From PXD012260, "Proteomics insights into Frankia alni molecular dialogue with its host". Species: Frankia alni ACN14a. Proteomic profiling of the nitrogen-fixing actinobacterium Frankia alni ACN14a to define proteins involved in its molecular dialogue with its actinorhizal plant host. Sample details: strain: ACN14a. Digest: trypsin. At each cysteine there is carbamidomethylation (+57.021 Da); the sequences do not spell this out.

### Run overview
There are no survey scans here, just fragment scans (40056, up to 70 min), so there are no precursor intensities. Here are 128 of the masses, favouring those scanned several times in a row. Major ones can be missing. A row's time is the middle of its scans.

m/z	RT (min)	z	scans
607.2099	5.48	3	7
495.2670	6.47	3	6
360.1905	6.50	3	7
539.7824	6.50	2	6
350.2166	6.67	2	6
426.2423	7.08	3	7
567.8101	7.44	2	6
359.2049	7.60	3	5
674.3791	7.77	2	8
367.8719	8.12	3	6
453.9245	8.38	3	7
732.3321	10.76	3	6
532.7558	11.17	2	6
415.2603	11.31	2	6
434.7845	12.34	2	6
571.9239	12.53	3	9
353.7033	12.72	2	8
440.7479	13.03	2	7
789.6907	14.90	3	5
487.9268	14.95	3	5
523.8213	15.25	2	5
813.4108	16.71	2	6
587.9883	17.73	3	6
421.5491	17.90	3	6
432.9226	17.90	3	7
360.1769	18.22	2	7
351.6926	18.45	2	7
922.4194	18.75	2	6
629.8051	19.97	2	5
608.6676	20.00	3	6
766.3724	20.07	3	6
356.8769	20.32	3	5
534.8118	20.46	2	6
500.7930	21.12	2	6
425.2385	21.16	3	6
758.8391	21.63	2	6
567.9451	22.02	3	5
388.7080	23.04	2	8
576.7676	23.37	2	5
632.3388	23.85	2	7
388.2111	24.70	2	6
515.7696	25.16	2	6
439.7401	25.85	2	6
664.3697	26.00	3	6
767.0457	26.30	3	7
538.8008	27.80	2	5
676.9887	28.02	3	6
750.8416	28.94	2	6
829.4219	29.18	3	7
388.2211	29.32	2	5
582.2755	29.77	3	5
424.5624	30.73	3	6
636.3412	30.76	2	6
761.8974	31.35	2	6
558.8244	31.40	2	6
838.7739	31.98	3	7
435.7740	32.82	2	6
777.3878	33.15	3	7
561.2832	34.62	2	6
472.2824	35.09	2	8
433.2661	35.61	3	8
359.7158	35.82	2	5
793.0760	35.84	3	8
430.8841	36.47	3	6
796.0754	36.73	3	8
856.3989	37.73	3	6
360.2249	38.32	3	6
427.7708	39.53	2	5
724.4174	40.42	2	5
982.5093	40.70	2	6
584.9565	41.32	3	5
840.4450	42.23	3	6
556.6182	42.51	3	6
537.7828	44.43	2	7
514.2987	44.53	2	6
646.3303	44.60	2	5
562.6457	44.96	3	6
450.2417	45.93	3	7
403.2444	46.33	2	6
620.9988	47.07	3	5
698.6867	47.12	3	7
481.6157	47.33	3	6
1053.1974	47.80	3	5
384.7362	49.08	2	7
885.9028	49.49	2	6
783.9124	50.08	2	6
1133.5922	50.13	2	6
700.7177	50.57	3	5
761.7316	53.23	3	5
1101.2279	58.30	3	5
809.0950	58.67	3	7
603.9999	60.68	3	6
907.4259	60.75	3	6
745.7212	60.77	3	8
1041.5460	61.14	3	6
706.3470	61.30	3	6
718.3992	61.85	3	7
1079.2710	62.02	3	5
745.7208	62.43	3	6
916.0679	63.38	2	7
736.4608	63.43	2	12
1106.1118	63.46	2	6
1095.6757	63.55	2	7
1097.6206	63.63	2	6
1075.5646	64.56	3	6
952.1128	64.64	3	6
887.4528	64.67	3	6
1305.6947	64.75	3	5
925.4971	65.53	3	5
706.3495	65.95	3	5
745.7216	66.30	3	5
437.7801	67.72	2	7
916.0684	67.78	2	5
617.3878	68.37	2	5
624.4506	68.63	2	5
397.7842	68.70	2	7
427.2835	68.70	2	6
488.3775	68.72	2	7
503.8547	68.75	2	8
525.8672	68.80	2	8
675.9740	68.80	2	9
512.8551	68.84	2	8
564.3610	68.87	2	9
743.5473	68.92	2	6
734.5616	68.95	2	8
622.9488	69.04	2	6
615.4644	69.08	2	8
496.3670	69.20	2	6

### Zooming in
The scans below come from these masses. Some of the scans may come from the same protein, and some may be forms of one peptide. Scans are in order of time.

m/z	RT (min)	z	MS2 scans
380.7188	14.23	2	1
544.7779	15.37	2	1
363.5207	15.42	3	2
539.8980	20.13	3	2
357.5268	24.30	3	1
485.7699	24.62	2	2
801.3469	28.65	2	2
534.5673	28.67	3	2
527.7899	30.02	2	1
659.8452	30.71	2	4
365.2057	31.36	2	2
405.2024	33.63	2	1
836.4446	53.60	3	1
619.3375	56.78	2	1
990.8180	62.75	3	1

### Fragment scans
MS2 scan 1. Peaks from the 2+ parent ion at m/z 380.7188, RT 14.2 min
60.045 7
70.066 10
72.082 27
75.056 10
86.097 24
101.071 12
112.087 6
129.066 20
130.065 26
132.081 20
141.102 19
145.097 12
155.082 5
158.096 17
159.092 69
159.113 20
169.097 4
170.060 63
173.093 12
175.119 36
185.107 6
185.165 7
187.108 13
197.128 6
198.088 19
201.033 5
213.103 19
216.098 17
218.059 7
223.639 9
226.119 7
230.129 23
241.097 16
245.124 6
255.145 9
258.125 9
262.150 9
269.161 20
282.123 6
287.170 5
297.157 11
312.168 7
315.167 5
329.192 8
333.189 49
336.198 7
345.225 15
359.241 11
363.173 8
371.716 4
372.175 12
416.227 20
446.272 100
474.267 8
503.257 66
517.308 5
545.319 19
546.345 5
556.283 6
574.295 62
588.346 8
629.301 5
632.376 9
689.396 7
Sequence: AGSVIASR, probability 99%
Source protein: Phosphate-specific transport system accessory protein PhoU (phoU, Q0RS34)
Labelled peaks: 175.12: y1 | 262.15: y2 | 333.19: y3 | 446.27: y4 | 223.64: y4++ | 632.38: y6 | 689.40: y7 | 129.07: b2 | 216.10: b3 | 315.17: b4 | 245.12: y2-NH3 | 336.20: y7-H2O++ | 198.09: b3-H2O | 297.16: b4-H2O | 101.07: a2 | 287.17: a4 | 371.72: parent-H2O++ | 60.05: Imm-S | 72.08: Imm-V | 86.10: Imm-L/I | 112.09: Imm-R-NH3
Looks chimeric with: WASSGPR/2 at m/z 380.69, with 258.13: b2 | 329.19: y3 | 416.23: y4 | 503.26: y5 | 574.30: y6

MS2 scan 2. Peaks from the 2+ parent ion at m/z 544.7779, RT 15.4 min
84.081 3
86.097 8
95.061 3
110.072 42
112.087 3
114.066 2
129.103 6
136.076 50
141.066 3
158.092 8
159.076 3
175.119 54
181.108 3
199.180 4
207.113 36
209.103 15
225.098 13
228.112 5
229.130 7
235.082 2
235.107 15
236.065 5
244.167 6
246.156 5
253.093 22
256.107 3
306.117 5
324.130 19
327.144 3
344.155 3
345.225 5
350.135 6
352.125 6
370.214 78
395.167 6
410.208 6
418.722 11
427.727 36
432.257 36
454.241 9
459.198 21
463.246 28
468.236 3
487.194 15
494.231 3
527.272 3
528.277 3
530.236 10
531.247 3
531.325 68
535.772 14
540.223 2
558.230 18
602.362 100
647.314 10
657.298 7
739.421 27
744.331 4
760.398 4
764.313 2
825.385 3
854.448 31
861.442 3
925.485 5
Sequence: YADHAVSVAR, probability 99%
Source protein: Phosphate-specific transport system accessory protein PhoU (phoU, Q0RS34)
Labelled peaks: 175.12: y1 | 246.16: y2 | 345.23: y3 | 432.26: y4 | 531.33: y5 | 602.36: y6 | 739.42: y7 | 370.21: y7++ | 854.45: y8 | 427.73: y8++ | 925.49: y9 | 463.25: y9++ | 235.11: b2 | 350.14: b3 | 487.19: b4 | 558.23: b5 | 657.30: b6 | 744.33: b7 | 158.09: y1-NH3 | 229.13: y2-NH3 | 418.72: y8-H2O++ | 454.24: y9-H2O++ | 540.22: b5-H2O | 825.39: b8-H2O | 207.11: a2 | 459.20: a4 | 530.24: a5 | 535.77: parent-H2O++ | 181.11: internal HA-CO | 209.10: internal HA | 225.10: internal DH-CO | 253.09: internal DH | 324.13: internal ADH | 395.17: internal ADHA | 110.07: Imm-H | 112.09: Imm-R-NH3 | 136.08: Imm-Y

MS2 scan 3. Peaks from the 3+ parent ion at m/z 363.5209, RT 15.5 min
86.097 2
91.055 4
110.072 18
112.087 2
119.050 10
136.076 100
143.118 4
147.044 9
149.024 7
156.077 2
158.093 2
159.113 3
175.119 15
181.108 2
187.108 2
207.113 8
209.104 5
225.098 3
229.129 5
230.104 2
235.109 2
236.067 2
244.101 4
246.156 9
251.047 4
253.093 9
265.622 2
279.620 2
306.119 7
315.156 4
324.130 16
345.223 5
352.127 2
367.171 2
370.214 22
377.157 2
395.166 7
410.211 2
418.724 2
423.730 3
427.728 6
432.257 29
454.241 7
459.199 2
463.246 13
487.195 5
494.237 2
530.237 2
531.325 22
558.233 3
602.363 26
Same neutral mass as scan 2, in a different charge state and at about the same time. Shared peaks include scan 2's y2, y3, y4, y5, y6, y7++, y8++ and y9++.
Sequence: YADHAVSVAR, probability 99%
Source protein: Phosphate-specific transport system accessory protein PhoU (phoU, Q0RS34)
Labelled peaks: 175.12: y1 | 246.16: y2 | 345.22: y3 | 432.26: y4 | 531.33: y5 | 602.36: y6 | 370.21: y7++ | 427.73: y8++ | 463.25: y9++ | 235.11: b2 | 487.20: b4 | 244.10: b4++ | 558.23: b5 | 279.62: b5++ | 158.09: y1-NH3 | 229.13: y2-NH3 | 418.72: y8-H2O++ | 454.24: y9-H2O++ | 207.11: a2 | 459.20: a4 | 530.24: a5 | 159.11: internal VS-CO | 181.11: internal HA-CO | 187.11: internal VS | 209.10: internal HA | 225.10: internal DH-CO | 253.09: internal DH | 324.13: internal ADH | 395.17: internal ADHA | 110.07: Imm-H | 112.09: Imm-R-NH3 | 136.08: Imm-Y

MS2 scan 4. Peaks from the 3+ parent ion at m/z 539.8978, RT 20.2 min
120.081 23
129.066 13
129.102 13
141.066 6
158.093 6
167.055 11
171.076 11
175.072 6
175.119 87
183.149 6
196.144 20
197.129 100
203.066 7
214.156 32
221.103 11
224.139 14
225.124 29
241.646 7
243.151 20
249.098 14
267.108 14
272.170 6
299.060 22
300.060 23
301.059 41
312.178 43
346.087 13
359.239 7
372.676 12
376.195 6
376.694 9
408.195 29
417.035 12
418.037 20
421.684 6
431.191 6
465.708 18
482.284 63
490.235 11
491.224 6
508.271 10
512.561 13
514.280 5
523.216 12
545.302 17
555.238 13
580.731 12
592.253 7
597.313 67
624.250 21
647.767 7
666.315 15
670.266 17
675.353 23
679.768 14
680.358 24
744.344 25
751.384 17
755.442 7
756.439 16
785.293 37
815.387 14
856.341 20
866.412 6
Sequence: QLESDDDAM[+15.9949]DGLHR, probability 99%
Source protein: Phosphate-specific transport system accessory protein PhoU (phoU, Q0RS34)
Labelled peaks: 175.12: y1 | 312.18: y2 | 482.28: y4 | 241.65: y4++ | 597.31: y5 | 744.34: y6 | 372.68: y6++ | 815.39: y7 | 408.20: y7++ | 465.71: y8++ | 523.22: y9++ | 580.73: y10++ | 624.25: y11++ | 158.09: y1-NH3 | 751.38: y7-CH4SO | 376.20: y7-CH4SO++ | 866.41: y8-CH4SO | 491.22: y9-CH4SO++ | 592.25: y11-CH4SO++ | 679.77: y12-H2O++ | 224.14: b2-H2O | 225.12: b2-NH3 | 555.24: b5-H2O | 670.27: b6-H2O | 785.29: b7-H2O | 856.34: b8-H2O | 214.16: a2 | 175.07: internal SD-CO | 203.07: internal SD | 346.09: internal DDD

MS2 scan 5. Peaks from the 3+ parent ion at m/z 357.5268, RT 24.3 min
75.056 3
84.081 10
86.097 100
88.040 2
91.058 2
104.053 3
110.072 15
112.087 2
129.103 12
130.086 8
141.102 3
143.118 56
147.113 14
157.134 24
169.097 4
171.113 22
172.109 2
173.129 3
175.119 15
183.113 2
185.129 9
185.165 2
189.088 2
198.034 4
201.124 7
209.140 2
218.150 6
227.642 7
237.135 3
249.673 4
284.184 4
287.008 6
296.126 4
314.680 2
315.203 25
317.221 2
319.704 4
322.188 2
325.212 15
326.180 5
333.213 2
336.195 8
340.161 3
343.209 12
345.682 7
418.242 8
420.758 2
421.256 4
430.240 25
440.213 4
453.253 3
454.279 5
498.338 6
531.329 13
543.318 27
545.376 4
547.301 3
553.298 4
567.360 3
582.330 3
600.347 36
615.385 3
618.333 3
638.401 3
Sequence: M[+15.9949]GDLALHVAK, probability 99%
Source protein: Phosphate-specific transport system accessory protein PhoU (phoU, Q0RS34)
Labelled peaks: 147.11: y1 | 218.15: y2 | 317.22: y3 | 454.28: y4 | 227.64: y4++ | 567.36: y5 | 284.18: y5++ | 638.40: y6 | 319.70: y6++ | 129.10: y1-H2O | 130.09: y1-NH3 | 201.12: y2-NH3 | 440.21: b5-CH4SO | 553.30: b6-CH4SO | 336.20: parent-CH4SO+++ | 322.19: internal ALH | 421.26: internal ALHV | 84.08: Imm-K-NH3 | 86.10: Imm-L/I | 88.04: Imm-D | 104.05: Imm-M | 110.07: Imm-H

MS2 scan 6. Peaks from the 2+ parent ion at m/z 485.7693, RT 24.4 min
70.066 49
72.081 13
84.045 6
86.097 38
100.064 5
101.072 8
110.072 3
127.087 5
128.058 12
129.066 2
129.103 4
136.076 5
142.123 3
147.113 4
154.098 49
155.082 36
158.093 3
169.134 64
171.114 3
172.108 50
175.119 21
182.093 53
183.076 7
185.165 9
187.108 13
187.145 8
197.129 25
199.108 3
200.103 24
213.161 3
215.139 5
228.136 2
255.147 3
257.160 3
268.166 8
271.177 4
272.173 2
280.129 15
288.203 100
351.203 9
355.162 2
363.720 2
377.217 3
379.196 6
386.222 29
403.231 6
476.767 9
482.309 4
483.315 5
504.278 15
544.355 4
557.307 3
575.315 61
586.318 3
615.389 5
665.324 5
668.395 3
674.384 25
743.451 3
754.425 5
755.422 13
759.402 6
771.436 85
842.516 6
Sequence: QAPVATDLR, probability 99%
Source protein: Phosphate-specific transport system accessory protein PhoU (phoU, Q0RS34)
Labelled peaks: 175.12: y1 | 288.20: y2 | 403.23: y3 | 504.28: y4 | 575.32: y5 | 674.38: y6 | 771.44: y7 | 386.22: y7++ | 200.10: b2 | 158.09: y1-NH3 | 271.18: y2-NH3 | 557.31: y5-H2O | 377.22: y7-H2O++ | 182.09: b2-H2O | 183.08: b2-NH3 | 280.13: b3-NH3 | 379.20: b4-NH3 | 665.32: b7-H2O | 101.07: a1 | 172.11: a2 | 476.77: parent-H2O++ | 169.13: internal PV-CO | 171.11: internal VA | 197.13: internal PV | 268.17: internal APV | 70.07: Imm-P | 72.08: Imm-V | 84.05: Imm-Q-NH3 | 86.10: Imm-L/I

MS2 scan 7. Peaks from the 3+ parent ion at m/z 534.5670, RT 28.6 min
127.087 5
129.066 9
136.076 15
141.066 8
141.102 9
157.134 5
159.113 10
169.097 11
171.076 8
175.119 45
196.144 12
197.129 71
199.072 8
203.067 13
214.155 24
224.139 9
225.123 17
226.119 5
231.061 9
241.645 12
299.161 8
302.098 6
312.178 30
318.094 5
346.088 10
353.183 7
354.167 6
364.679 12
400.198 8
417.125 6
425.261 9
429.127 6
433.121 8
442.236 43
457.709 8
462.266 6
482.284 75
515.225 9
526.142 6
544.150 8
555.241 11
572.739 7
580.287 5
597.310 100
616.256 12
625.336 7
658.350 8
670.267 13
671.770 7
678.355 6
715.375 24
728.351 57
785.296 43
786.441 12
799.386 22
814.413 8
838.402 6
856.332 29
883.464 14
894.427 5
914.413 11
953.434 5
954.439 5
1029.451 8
Compared with scan 4, the neutral mass is about 15.99 Da lighter. Shared peaks include scan 4's y1, y2, y4, y4++ and y5. Shifted by that mass, divided by the ion's charge: that scan's y6 to 728.35, y6++ to 364.68, y7 to 799.39, y7++ to 400.20, y8++ to 457.71.
Sequence: QLESDDDAMDGLHR, probability 99%
Source protein: Phosphate-specific transport system accessory protein PhoU (phoU, Q0RS34)
Labelled peaks: 175.12: y1 | 312.18: y2 | 425.26: y3 | 482.28: y4 | 241.65: y4++ | 597.31: y5 | 299.16: y5++ | 728.35: y6 | 364.68: y6++ | 799.39: y7 | 400.20: y7++ | 914.41: y8 | 457.71: y8++ | 1029.45: y9 | 515.23: y9++ | 572.74: y10++ | 616.26: y11++ | 580.29: y5-NH3 | 671.77: y12-H2O++ | 224.14: b2-H2O | 225.12: b2-NH3 | 353.18: b3-H2O | 354.17: b3-NH3 | 555.24: b5-H2O | 670.27: b6-H2O | 785.30: b7-H2O | 856.33: b8-H2O | 214.16: a2 | 203.07: internal SD | 231.06: internal DD | 302.10: internal DDA | 318.09: internal SDD | 346.09: internal DDD | 417.13: internal DDDA | 433.12: internal SDDD

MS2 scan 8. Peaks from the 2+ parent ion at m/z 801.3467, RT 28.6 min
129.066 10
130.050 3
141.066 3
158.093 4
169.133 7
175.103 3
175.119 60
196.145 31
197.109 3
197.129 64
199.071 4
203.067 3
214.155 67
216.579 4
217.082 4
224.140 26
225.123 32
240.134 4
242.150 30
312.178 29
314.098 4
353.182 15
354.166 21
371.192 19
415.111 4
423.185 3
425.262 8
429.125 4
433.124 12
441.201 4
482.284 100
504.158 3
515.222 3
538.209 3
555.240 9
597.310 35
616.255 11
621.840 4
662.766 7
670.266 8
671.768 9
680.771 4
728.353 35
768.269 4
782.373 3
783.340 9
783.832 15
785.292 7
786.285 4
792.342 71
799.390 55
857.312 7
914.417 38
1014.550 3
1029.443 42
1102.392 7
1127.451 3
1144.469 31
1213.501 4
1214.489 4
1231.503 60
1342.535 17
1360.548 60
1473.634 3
The same neutral mass as scan 7, at another charge and at about the same time. The peaks in common include that scan's y4, y5, y6, y7, y8, y9, y9++ and y11++.
Sequence: QLESDDDAMDGLHR, probability 99%
Source protein: Phosphate-specific transport system accessory protein PhoU (phoU, Q0RS34)
Labelled peaks: 175.12: y1 | 312.18: y2 | 425.26: y3 | 482.28: y4 | 597.31: y5 | 728.35: y6 | 799.39: y7 | 914.42: y8 | 1029.44: y9 | 515.22: y9++ | 1144.47: y10 | 1231.50: y11 | 616.26: y11++ | 1360.55: y12 | 680.77: y12++ | 1473.63: y13 | 242.15: b2 | 371.19: b3 | 158.09: y1-NH3 | 1127.45: y10-NH3 | 1213.50: y11-H2O | 1214.49: y11-NH3 | 1342.54: y12-H2O | 671.77: y12-H2O++ | 224.14: b2-H2O | 225.12: b2-NH3 | 353.18: b3-H2O | 354.17: b3-NH3 | 441.20: b4-NH3 | 555.24: b5-H2O | 670.27: b6-H2O | 785.29: b7-H2O | 786.29: b7-NH3 | 857.31: b8-NH3 | 1102.39: b10-H2O | 214.16: a2 | 792.34: parent-H2O++ | 199.07: internal ES-H2O | 203.07: internal SD | 217.08: internal ES | 433.12: internal SDDD

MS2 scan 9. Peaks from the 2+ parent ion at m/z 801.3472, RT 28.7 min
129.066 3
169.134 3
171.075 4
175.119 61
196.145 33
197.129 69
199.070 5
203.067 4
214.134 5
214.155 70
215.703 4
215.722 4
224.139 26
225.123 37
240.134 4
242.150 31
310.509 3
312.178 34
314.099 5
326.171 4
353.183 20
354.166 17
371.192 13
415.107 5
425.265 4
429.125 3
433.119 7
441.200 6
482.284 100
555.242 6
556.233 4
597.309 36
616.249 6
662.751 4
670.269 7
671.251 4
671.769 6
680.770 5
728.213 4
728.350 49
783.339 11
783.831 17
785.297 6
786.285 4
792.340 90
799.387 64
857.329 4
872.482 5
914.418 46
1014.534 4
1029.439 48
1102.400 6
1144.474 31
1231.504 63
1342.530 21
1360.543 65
The same neutral mass as scan 7, in a different charge state and at about the same time. Shared peaks include scan 7's y3, y4, y5, y6, y7, y8, y9 and y11++.
Sequence: QLESDDDAMDGLHR, probability 99%
Source protein: Phosphate-specific transport system accessory protein PhoU (phoU, Q0RS34)
Labelled peaks: 175.12: y1 | 312.18: y2 | 425.27: y3 | 482.28: y4 | 597.31: y5 | 728.35: y6 | 799.39: y7 | 914.42: y8 | 1029.44: y9 | 1144.47: y10 | 1231.50: y11 | 616.25: y11++ | 1360.54: y12 | 680.77: y12++ | 242.15: b2 | 371.19: b3 | 1342.53: y12-H2O | 671.77: y12-H2O++ | 224.14: b2-H2O | 225.12: b2-NH3 | 353.18: b3-H2O | 354.17: b3-NH3 | 441.20: b4-NH3 | 555.24: b5-H2O | 556.23: b5-NH3 | 670.27: b6-H2O | 671.25: b6-NH3 | 785.30: b7-H2O | 786.29: b7-NH3 | 1102.40: b10-H2O | 214.16: a2 | 792.34: parent-H2O++ | 203.07: internal SD | 433.12: internal SDDD

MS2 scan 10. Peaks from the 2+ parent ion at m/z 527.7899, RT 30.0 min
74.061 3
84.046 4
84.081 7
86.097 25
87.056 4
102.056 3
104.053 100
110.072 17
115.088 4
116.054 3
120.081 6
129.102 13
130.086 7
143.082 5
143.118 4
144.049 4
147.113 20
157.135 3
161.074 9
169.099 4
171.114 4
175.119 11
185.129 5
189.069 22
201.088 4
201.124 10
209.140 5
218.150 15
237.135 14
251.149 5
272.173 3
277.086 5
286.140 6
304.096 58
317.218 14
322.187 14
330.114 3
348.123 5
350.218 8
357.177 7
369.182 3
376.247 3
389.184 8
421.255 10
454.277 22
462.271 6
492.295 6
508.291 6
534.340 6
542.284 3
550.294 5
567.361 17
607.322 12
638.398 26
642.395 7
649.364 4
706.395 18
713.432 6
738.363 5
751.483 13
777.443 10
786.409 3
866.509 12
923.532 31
Relative to scan 5, this peptide measures about 15.99 Da lighter. Shared peaks include that scan's y1, y2, y3, y4, y5 and y6.
Sequence: MGDLALHVAK, probability 99%
Source protein: Phosphate-specific transport system accessory protein PhoU (phoU, Q0RS34)
Labelled peaks: 147.11: y1 | 218.15: y2 | 317.22: y3 | 454.28: y4 | 567.36: y5 | 638.40: y6 | 751.48: y7 | 376.25: y7++ | 866.51: y8 | 923.53: y9 | 462.27: y9++ | 189.07: b2 | 304.10: b3 | 738.36: b7 | 129.10: y1-H2O | 130.09: y1-NH3 | 201.12: y2-NH3 | 161.07: a2 | 143.12: internal VA-CO | 157.14: internal LA-CO | 171.11: internal VA | 185.13: internal LA | 209.14: internal HV-CO | 237.14: internal HV | 251.15: internal LH | 286.14: internal GDL | 322.19: internal ALH | 350.22: internal LHV | 357.18: internal GDLA | 421.26: internal ALHV | 84.08: Imm-K-NH3 | 86.10: Imm-L/I | 104.05: Imm-M | 110.07: Imm-H

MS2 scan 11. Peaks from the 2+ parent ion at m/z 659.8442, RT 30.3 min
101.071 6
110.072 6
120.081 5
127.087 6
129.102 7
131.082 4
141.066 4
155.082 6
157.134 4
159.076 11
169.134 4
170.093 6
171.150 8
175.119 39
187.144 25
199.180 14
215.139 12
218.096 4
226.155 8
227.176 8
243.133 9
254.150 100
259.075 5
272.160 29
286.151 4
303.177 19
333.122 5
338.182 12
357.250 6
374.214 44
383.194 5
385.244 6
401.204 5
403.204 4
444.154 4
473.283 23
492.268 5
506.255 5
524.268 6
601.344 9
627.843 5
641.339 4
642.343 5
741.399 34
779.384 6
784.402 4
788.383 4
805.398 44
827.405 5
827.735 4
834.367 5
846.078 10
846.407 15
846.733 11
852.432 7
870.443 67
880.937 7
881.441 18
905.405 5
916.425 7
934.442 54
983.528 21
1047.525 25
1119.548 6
Sequence: GTLLEM[+15.9949]GQVAQR, probability 99%
Source protein: Phosphate-specific transport system accessory protein PhoU (phoU, Q0RS34)
Labelled peaks: 175.12: y1 | 303.18: y2 | 374.21: y3 | 473.28: y4 | 601.34: y5 | 805.40: y7 | 403.20: y7++ | 934.44: y8 | 1047.53: y9 | 524.27: y9++ | 159.08: b2 | 272.16: b3 | 385.24: b4 | 846.41: b8 | 286.15: y2-NH3 | 641.34: y6-NH3 | 741.40: y7-CH4SO | 870.44: y8-CH4SO | 916.43: y8-H2O | 983.53: y9-CH4SO | 492.27: y9-CH4SO++ | 141.07: b2-H2O | 254.15: b3-H2O | 131.08: a2 | 357.25: a4 | 627.84: parent-CH4SO++ | 187.14: internal TL-CO | 199.18: internal LL-CO | 215.14: internal TL | 227.18: internal LL | 243.13: internal LE | 333.12: internal M[+15.9949]GQ | 101.07: Imm-Q

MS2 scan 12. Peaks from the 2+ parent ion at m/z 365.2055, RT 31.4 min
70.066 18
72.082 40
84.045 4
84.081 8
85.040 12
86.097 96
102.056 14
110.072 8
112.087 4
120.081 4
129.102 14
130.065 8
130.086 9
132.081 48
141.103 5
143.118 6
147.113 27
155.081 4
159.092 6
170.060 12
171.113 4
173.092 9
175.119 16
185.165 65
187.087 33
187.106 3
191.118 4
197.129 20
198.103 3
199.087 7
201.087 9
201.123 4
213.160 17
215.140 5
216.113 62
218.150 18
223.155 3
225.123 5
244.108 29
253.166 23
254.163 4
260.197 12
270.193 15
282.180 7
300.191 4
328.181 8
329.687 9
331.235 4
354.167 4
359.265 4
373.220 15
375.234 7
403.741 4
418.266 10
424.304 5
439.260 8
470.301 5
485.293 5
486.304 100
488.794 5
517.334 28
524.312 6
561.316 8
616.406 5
Sequence: no peptide assigned

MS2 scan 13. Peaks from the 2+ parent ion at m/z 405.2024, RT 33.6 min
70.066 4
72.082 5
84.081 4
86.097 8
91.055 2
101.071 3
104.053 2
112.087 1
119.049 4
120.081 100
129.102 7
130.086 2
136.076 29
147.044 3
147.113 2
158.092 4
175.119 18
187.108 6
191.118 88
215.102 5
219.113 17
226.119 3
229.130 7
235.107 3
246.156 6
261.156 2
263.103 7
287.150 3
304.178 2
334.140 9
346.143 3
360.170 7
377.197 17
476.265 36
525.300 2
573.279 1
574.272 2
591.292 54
Sequence: AFDVMAR, probability 99%
Source protein: Phosphate-specific transport system accessory protein PhoU (phoU, Q0RS34)
Labelled peaks: 175.12: y1 | 246.16: y2 | 377.20: y3 | 476.27: y4 | 591.29: y5 | 219.11: b2 | 334.14: b3 | 158.09: y1-NH3 | 229.13: y2-NH3 | 360.17: y3-NH3 | 573.28: y5-H2O | 191.12: a2 | 187.11: internal DV-CO | 215.10: internal DV | 235.11: internal FD-CO | 263.10: internal FD | 346.14: internal DVM | 72.08: Imm-V | 104.05: Imm-M | 112.09: Imm-R-NH3 | 120.08: Imm-F

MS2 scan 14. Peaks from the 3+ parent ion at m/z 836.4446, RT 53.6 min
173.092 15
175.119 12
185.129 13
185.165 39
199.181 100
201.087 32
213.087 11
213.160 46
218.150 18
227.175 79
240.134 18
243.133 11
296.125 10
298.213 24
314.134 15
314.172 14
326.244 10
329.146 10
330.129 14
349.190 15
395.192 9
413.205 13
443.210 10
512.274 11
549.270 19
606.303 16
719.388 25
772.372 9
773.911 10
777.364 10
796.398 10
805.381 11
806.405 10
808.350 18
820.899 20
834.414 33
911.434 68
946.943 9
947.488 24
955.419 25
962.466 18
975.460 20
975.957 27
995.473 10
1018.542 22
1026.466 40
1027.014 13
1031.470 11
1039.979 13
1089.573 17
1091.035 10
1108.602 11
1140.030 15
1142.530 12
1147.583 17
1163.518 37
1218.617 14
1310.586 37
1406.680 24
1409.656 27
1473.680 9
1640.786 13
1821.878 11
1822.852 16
Sequence: VLIEKPWPHGMEAAIDITLCGR as its M+1 isotope, probability 90%
Source protein: Phosphate-specific transport system accessory protein PhoU (phoU, Q0RS34)
Labelled peaks: 175.12: y1 | 606.30: y5 | 719.39: y6 | 834.41: y7 | 1018.54: y9 | 1089.57: y10 | 1218.62: y11 | 1406.68: y13 | 772.37: y14++ | 1640.79: y15 | 820.90: y15++ | 962.47: y17++ | 1091.04: y19++ | 1147.58: y20++ | 213.16: b2 | 326.24: b3 | 185.17: a2

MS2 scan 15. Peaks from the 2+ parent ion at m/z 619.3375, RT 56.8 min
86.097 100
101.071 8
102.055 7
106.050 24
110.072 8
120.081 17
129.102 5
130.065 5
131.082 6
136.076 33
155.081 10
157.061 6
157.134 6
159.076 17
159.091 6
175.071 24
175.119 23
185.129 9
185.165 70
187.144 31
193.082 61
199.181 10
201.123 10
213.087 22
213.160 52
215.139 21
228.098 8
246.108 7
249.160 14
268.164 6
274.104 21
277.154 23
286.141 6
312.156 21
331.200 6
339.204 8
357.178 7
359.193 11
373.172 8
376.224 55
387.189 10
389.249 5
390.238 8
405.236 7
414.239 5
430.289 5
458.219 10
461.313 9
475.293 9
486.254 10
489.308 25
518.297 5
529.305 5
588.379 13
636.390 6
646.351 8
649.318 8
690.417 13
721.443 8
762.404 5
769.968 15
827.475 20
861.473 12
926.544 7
Sequence: VIYLVTGDIASS, probability 99%
Source protein: Phosphate-specific transport system accessory protein PhoU (phoU, Q0RS34)
Labelled peaks: 106.05: y1 | 193.08: y2 | 213.16: b2 | 376.22: b3 | 489.31: b4 | 588.38: b5 | 861.47: b8 | 175.07: y2-H2O | 246.11: y3-H2O | 359.19: y4-H2O | 185.17: a2 | 461.31: a4 | 131.08: internal TG-CO | 157.13: internal IA-CO | 159.08: internal TG | 185.13: internal IA | 201.12: internal VT | 249.16: internal IY-CO | 274.10: internal TGD | 277.15: internal IY | 286.14: internal GDI | 357.18: internal GDIA | 373.17: internal VTGD | 387.19: internal TGDI | 390.24: internal IYL | 86.10: Imm-L/I | 136.08: Imm-Y

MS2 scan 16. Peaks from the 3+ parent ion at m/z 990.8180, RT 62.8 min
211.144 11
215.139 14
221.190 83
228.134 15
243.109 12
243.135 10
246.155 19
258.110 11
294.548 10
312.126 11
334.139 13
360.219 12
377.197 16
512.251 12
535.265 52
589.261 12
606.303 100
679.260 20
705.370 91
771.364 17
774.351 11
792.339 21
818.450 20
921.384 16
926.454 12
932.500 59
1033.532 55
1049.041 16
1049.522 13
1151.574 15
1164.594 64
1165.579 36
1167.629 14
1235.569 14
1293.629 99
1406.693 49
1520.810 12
Sequence: DAFTDELESINQSLIEMTNLVASAMAR as its M+1 isotope, probability 95%
Source protein: Phosphate-specific transport system accessory protein PhoU (phoU, Q0RS34)
Labelled peaks: 246.16: y2 | 377.20: y3 | 535.27: y5 | 606.30: y6 | 705.37: y7 | 818.45: y8 | 932.50: y9 | 1164.59: y11 | 1293.63: y12 | 334.14: b3 | 679.26: b6 | 792.34: b7 | 921.38: b8 | 215.14: internal EL-CO | 228.13: internal IN | 243.11: internal NQ | 243.14: internal EL

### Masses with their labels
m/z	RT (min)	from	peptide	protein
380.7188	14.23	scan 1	AGSVIASR	phoU
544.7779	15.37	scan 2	YADHAVSVAR	phoU
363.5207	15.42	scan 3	YADHAVSVAR	phoU
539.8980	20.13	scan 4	QLESDDDAM[+15.9949]DGLHR	phoU
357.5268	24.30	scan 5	M[+15.9949]GDLALHVAK	phoU
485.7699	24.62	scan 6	QAPVATDLR	phoU
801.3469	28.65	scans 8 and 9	QLESDDDAMDGLHR	phoU
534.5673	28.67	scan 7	QLESDDDAMDGLHR	phoU
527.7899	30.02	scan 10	MGDLALHVAK	phoU
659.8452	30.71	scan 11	GTLLEM[+15.9949]GQVAQR	phoU
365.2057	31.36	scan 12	unknown	-
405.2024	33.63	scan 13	AFDVMAR	phoU
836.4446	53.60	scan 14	VLIEKPWPHGMEAAIDITLCGR as its M+1 isotope	phoU
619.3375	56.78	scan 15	VIYLVTGDIASS	phoU
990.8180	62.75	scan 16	DAFTDELESINQSLIEMTNLVASAMAR as its M+1 isotope	phoU

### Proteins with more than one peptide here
- Scans 1, 2, 3, 4, 5, 6, 7, 8, 9, 10, 11, 13, 14, 15 and 16: 10 peptides of Phosphate-specific transport system accessory protein PhoU (phoU, Q0RS34). These scans cover residues 3-29, 63-78, 93-102, 119-130, 135-142, 149-162, 167-188, 193-202 and 204-215 of its 215 residues.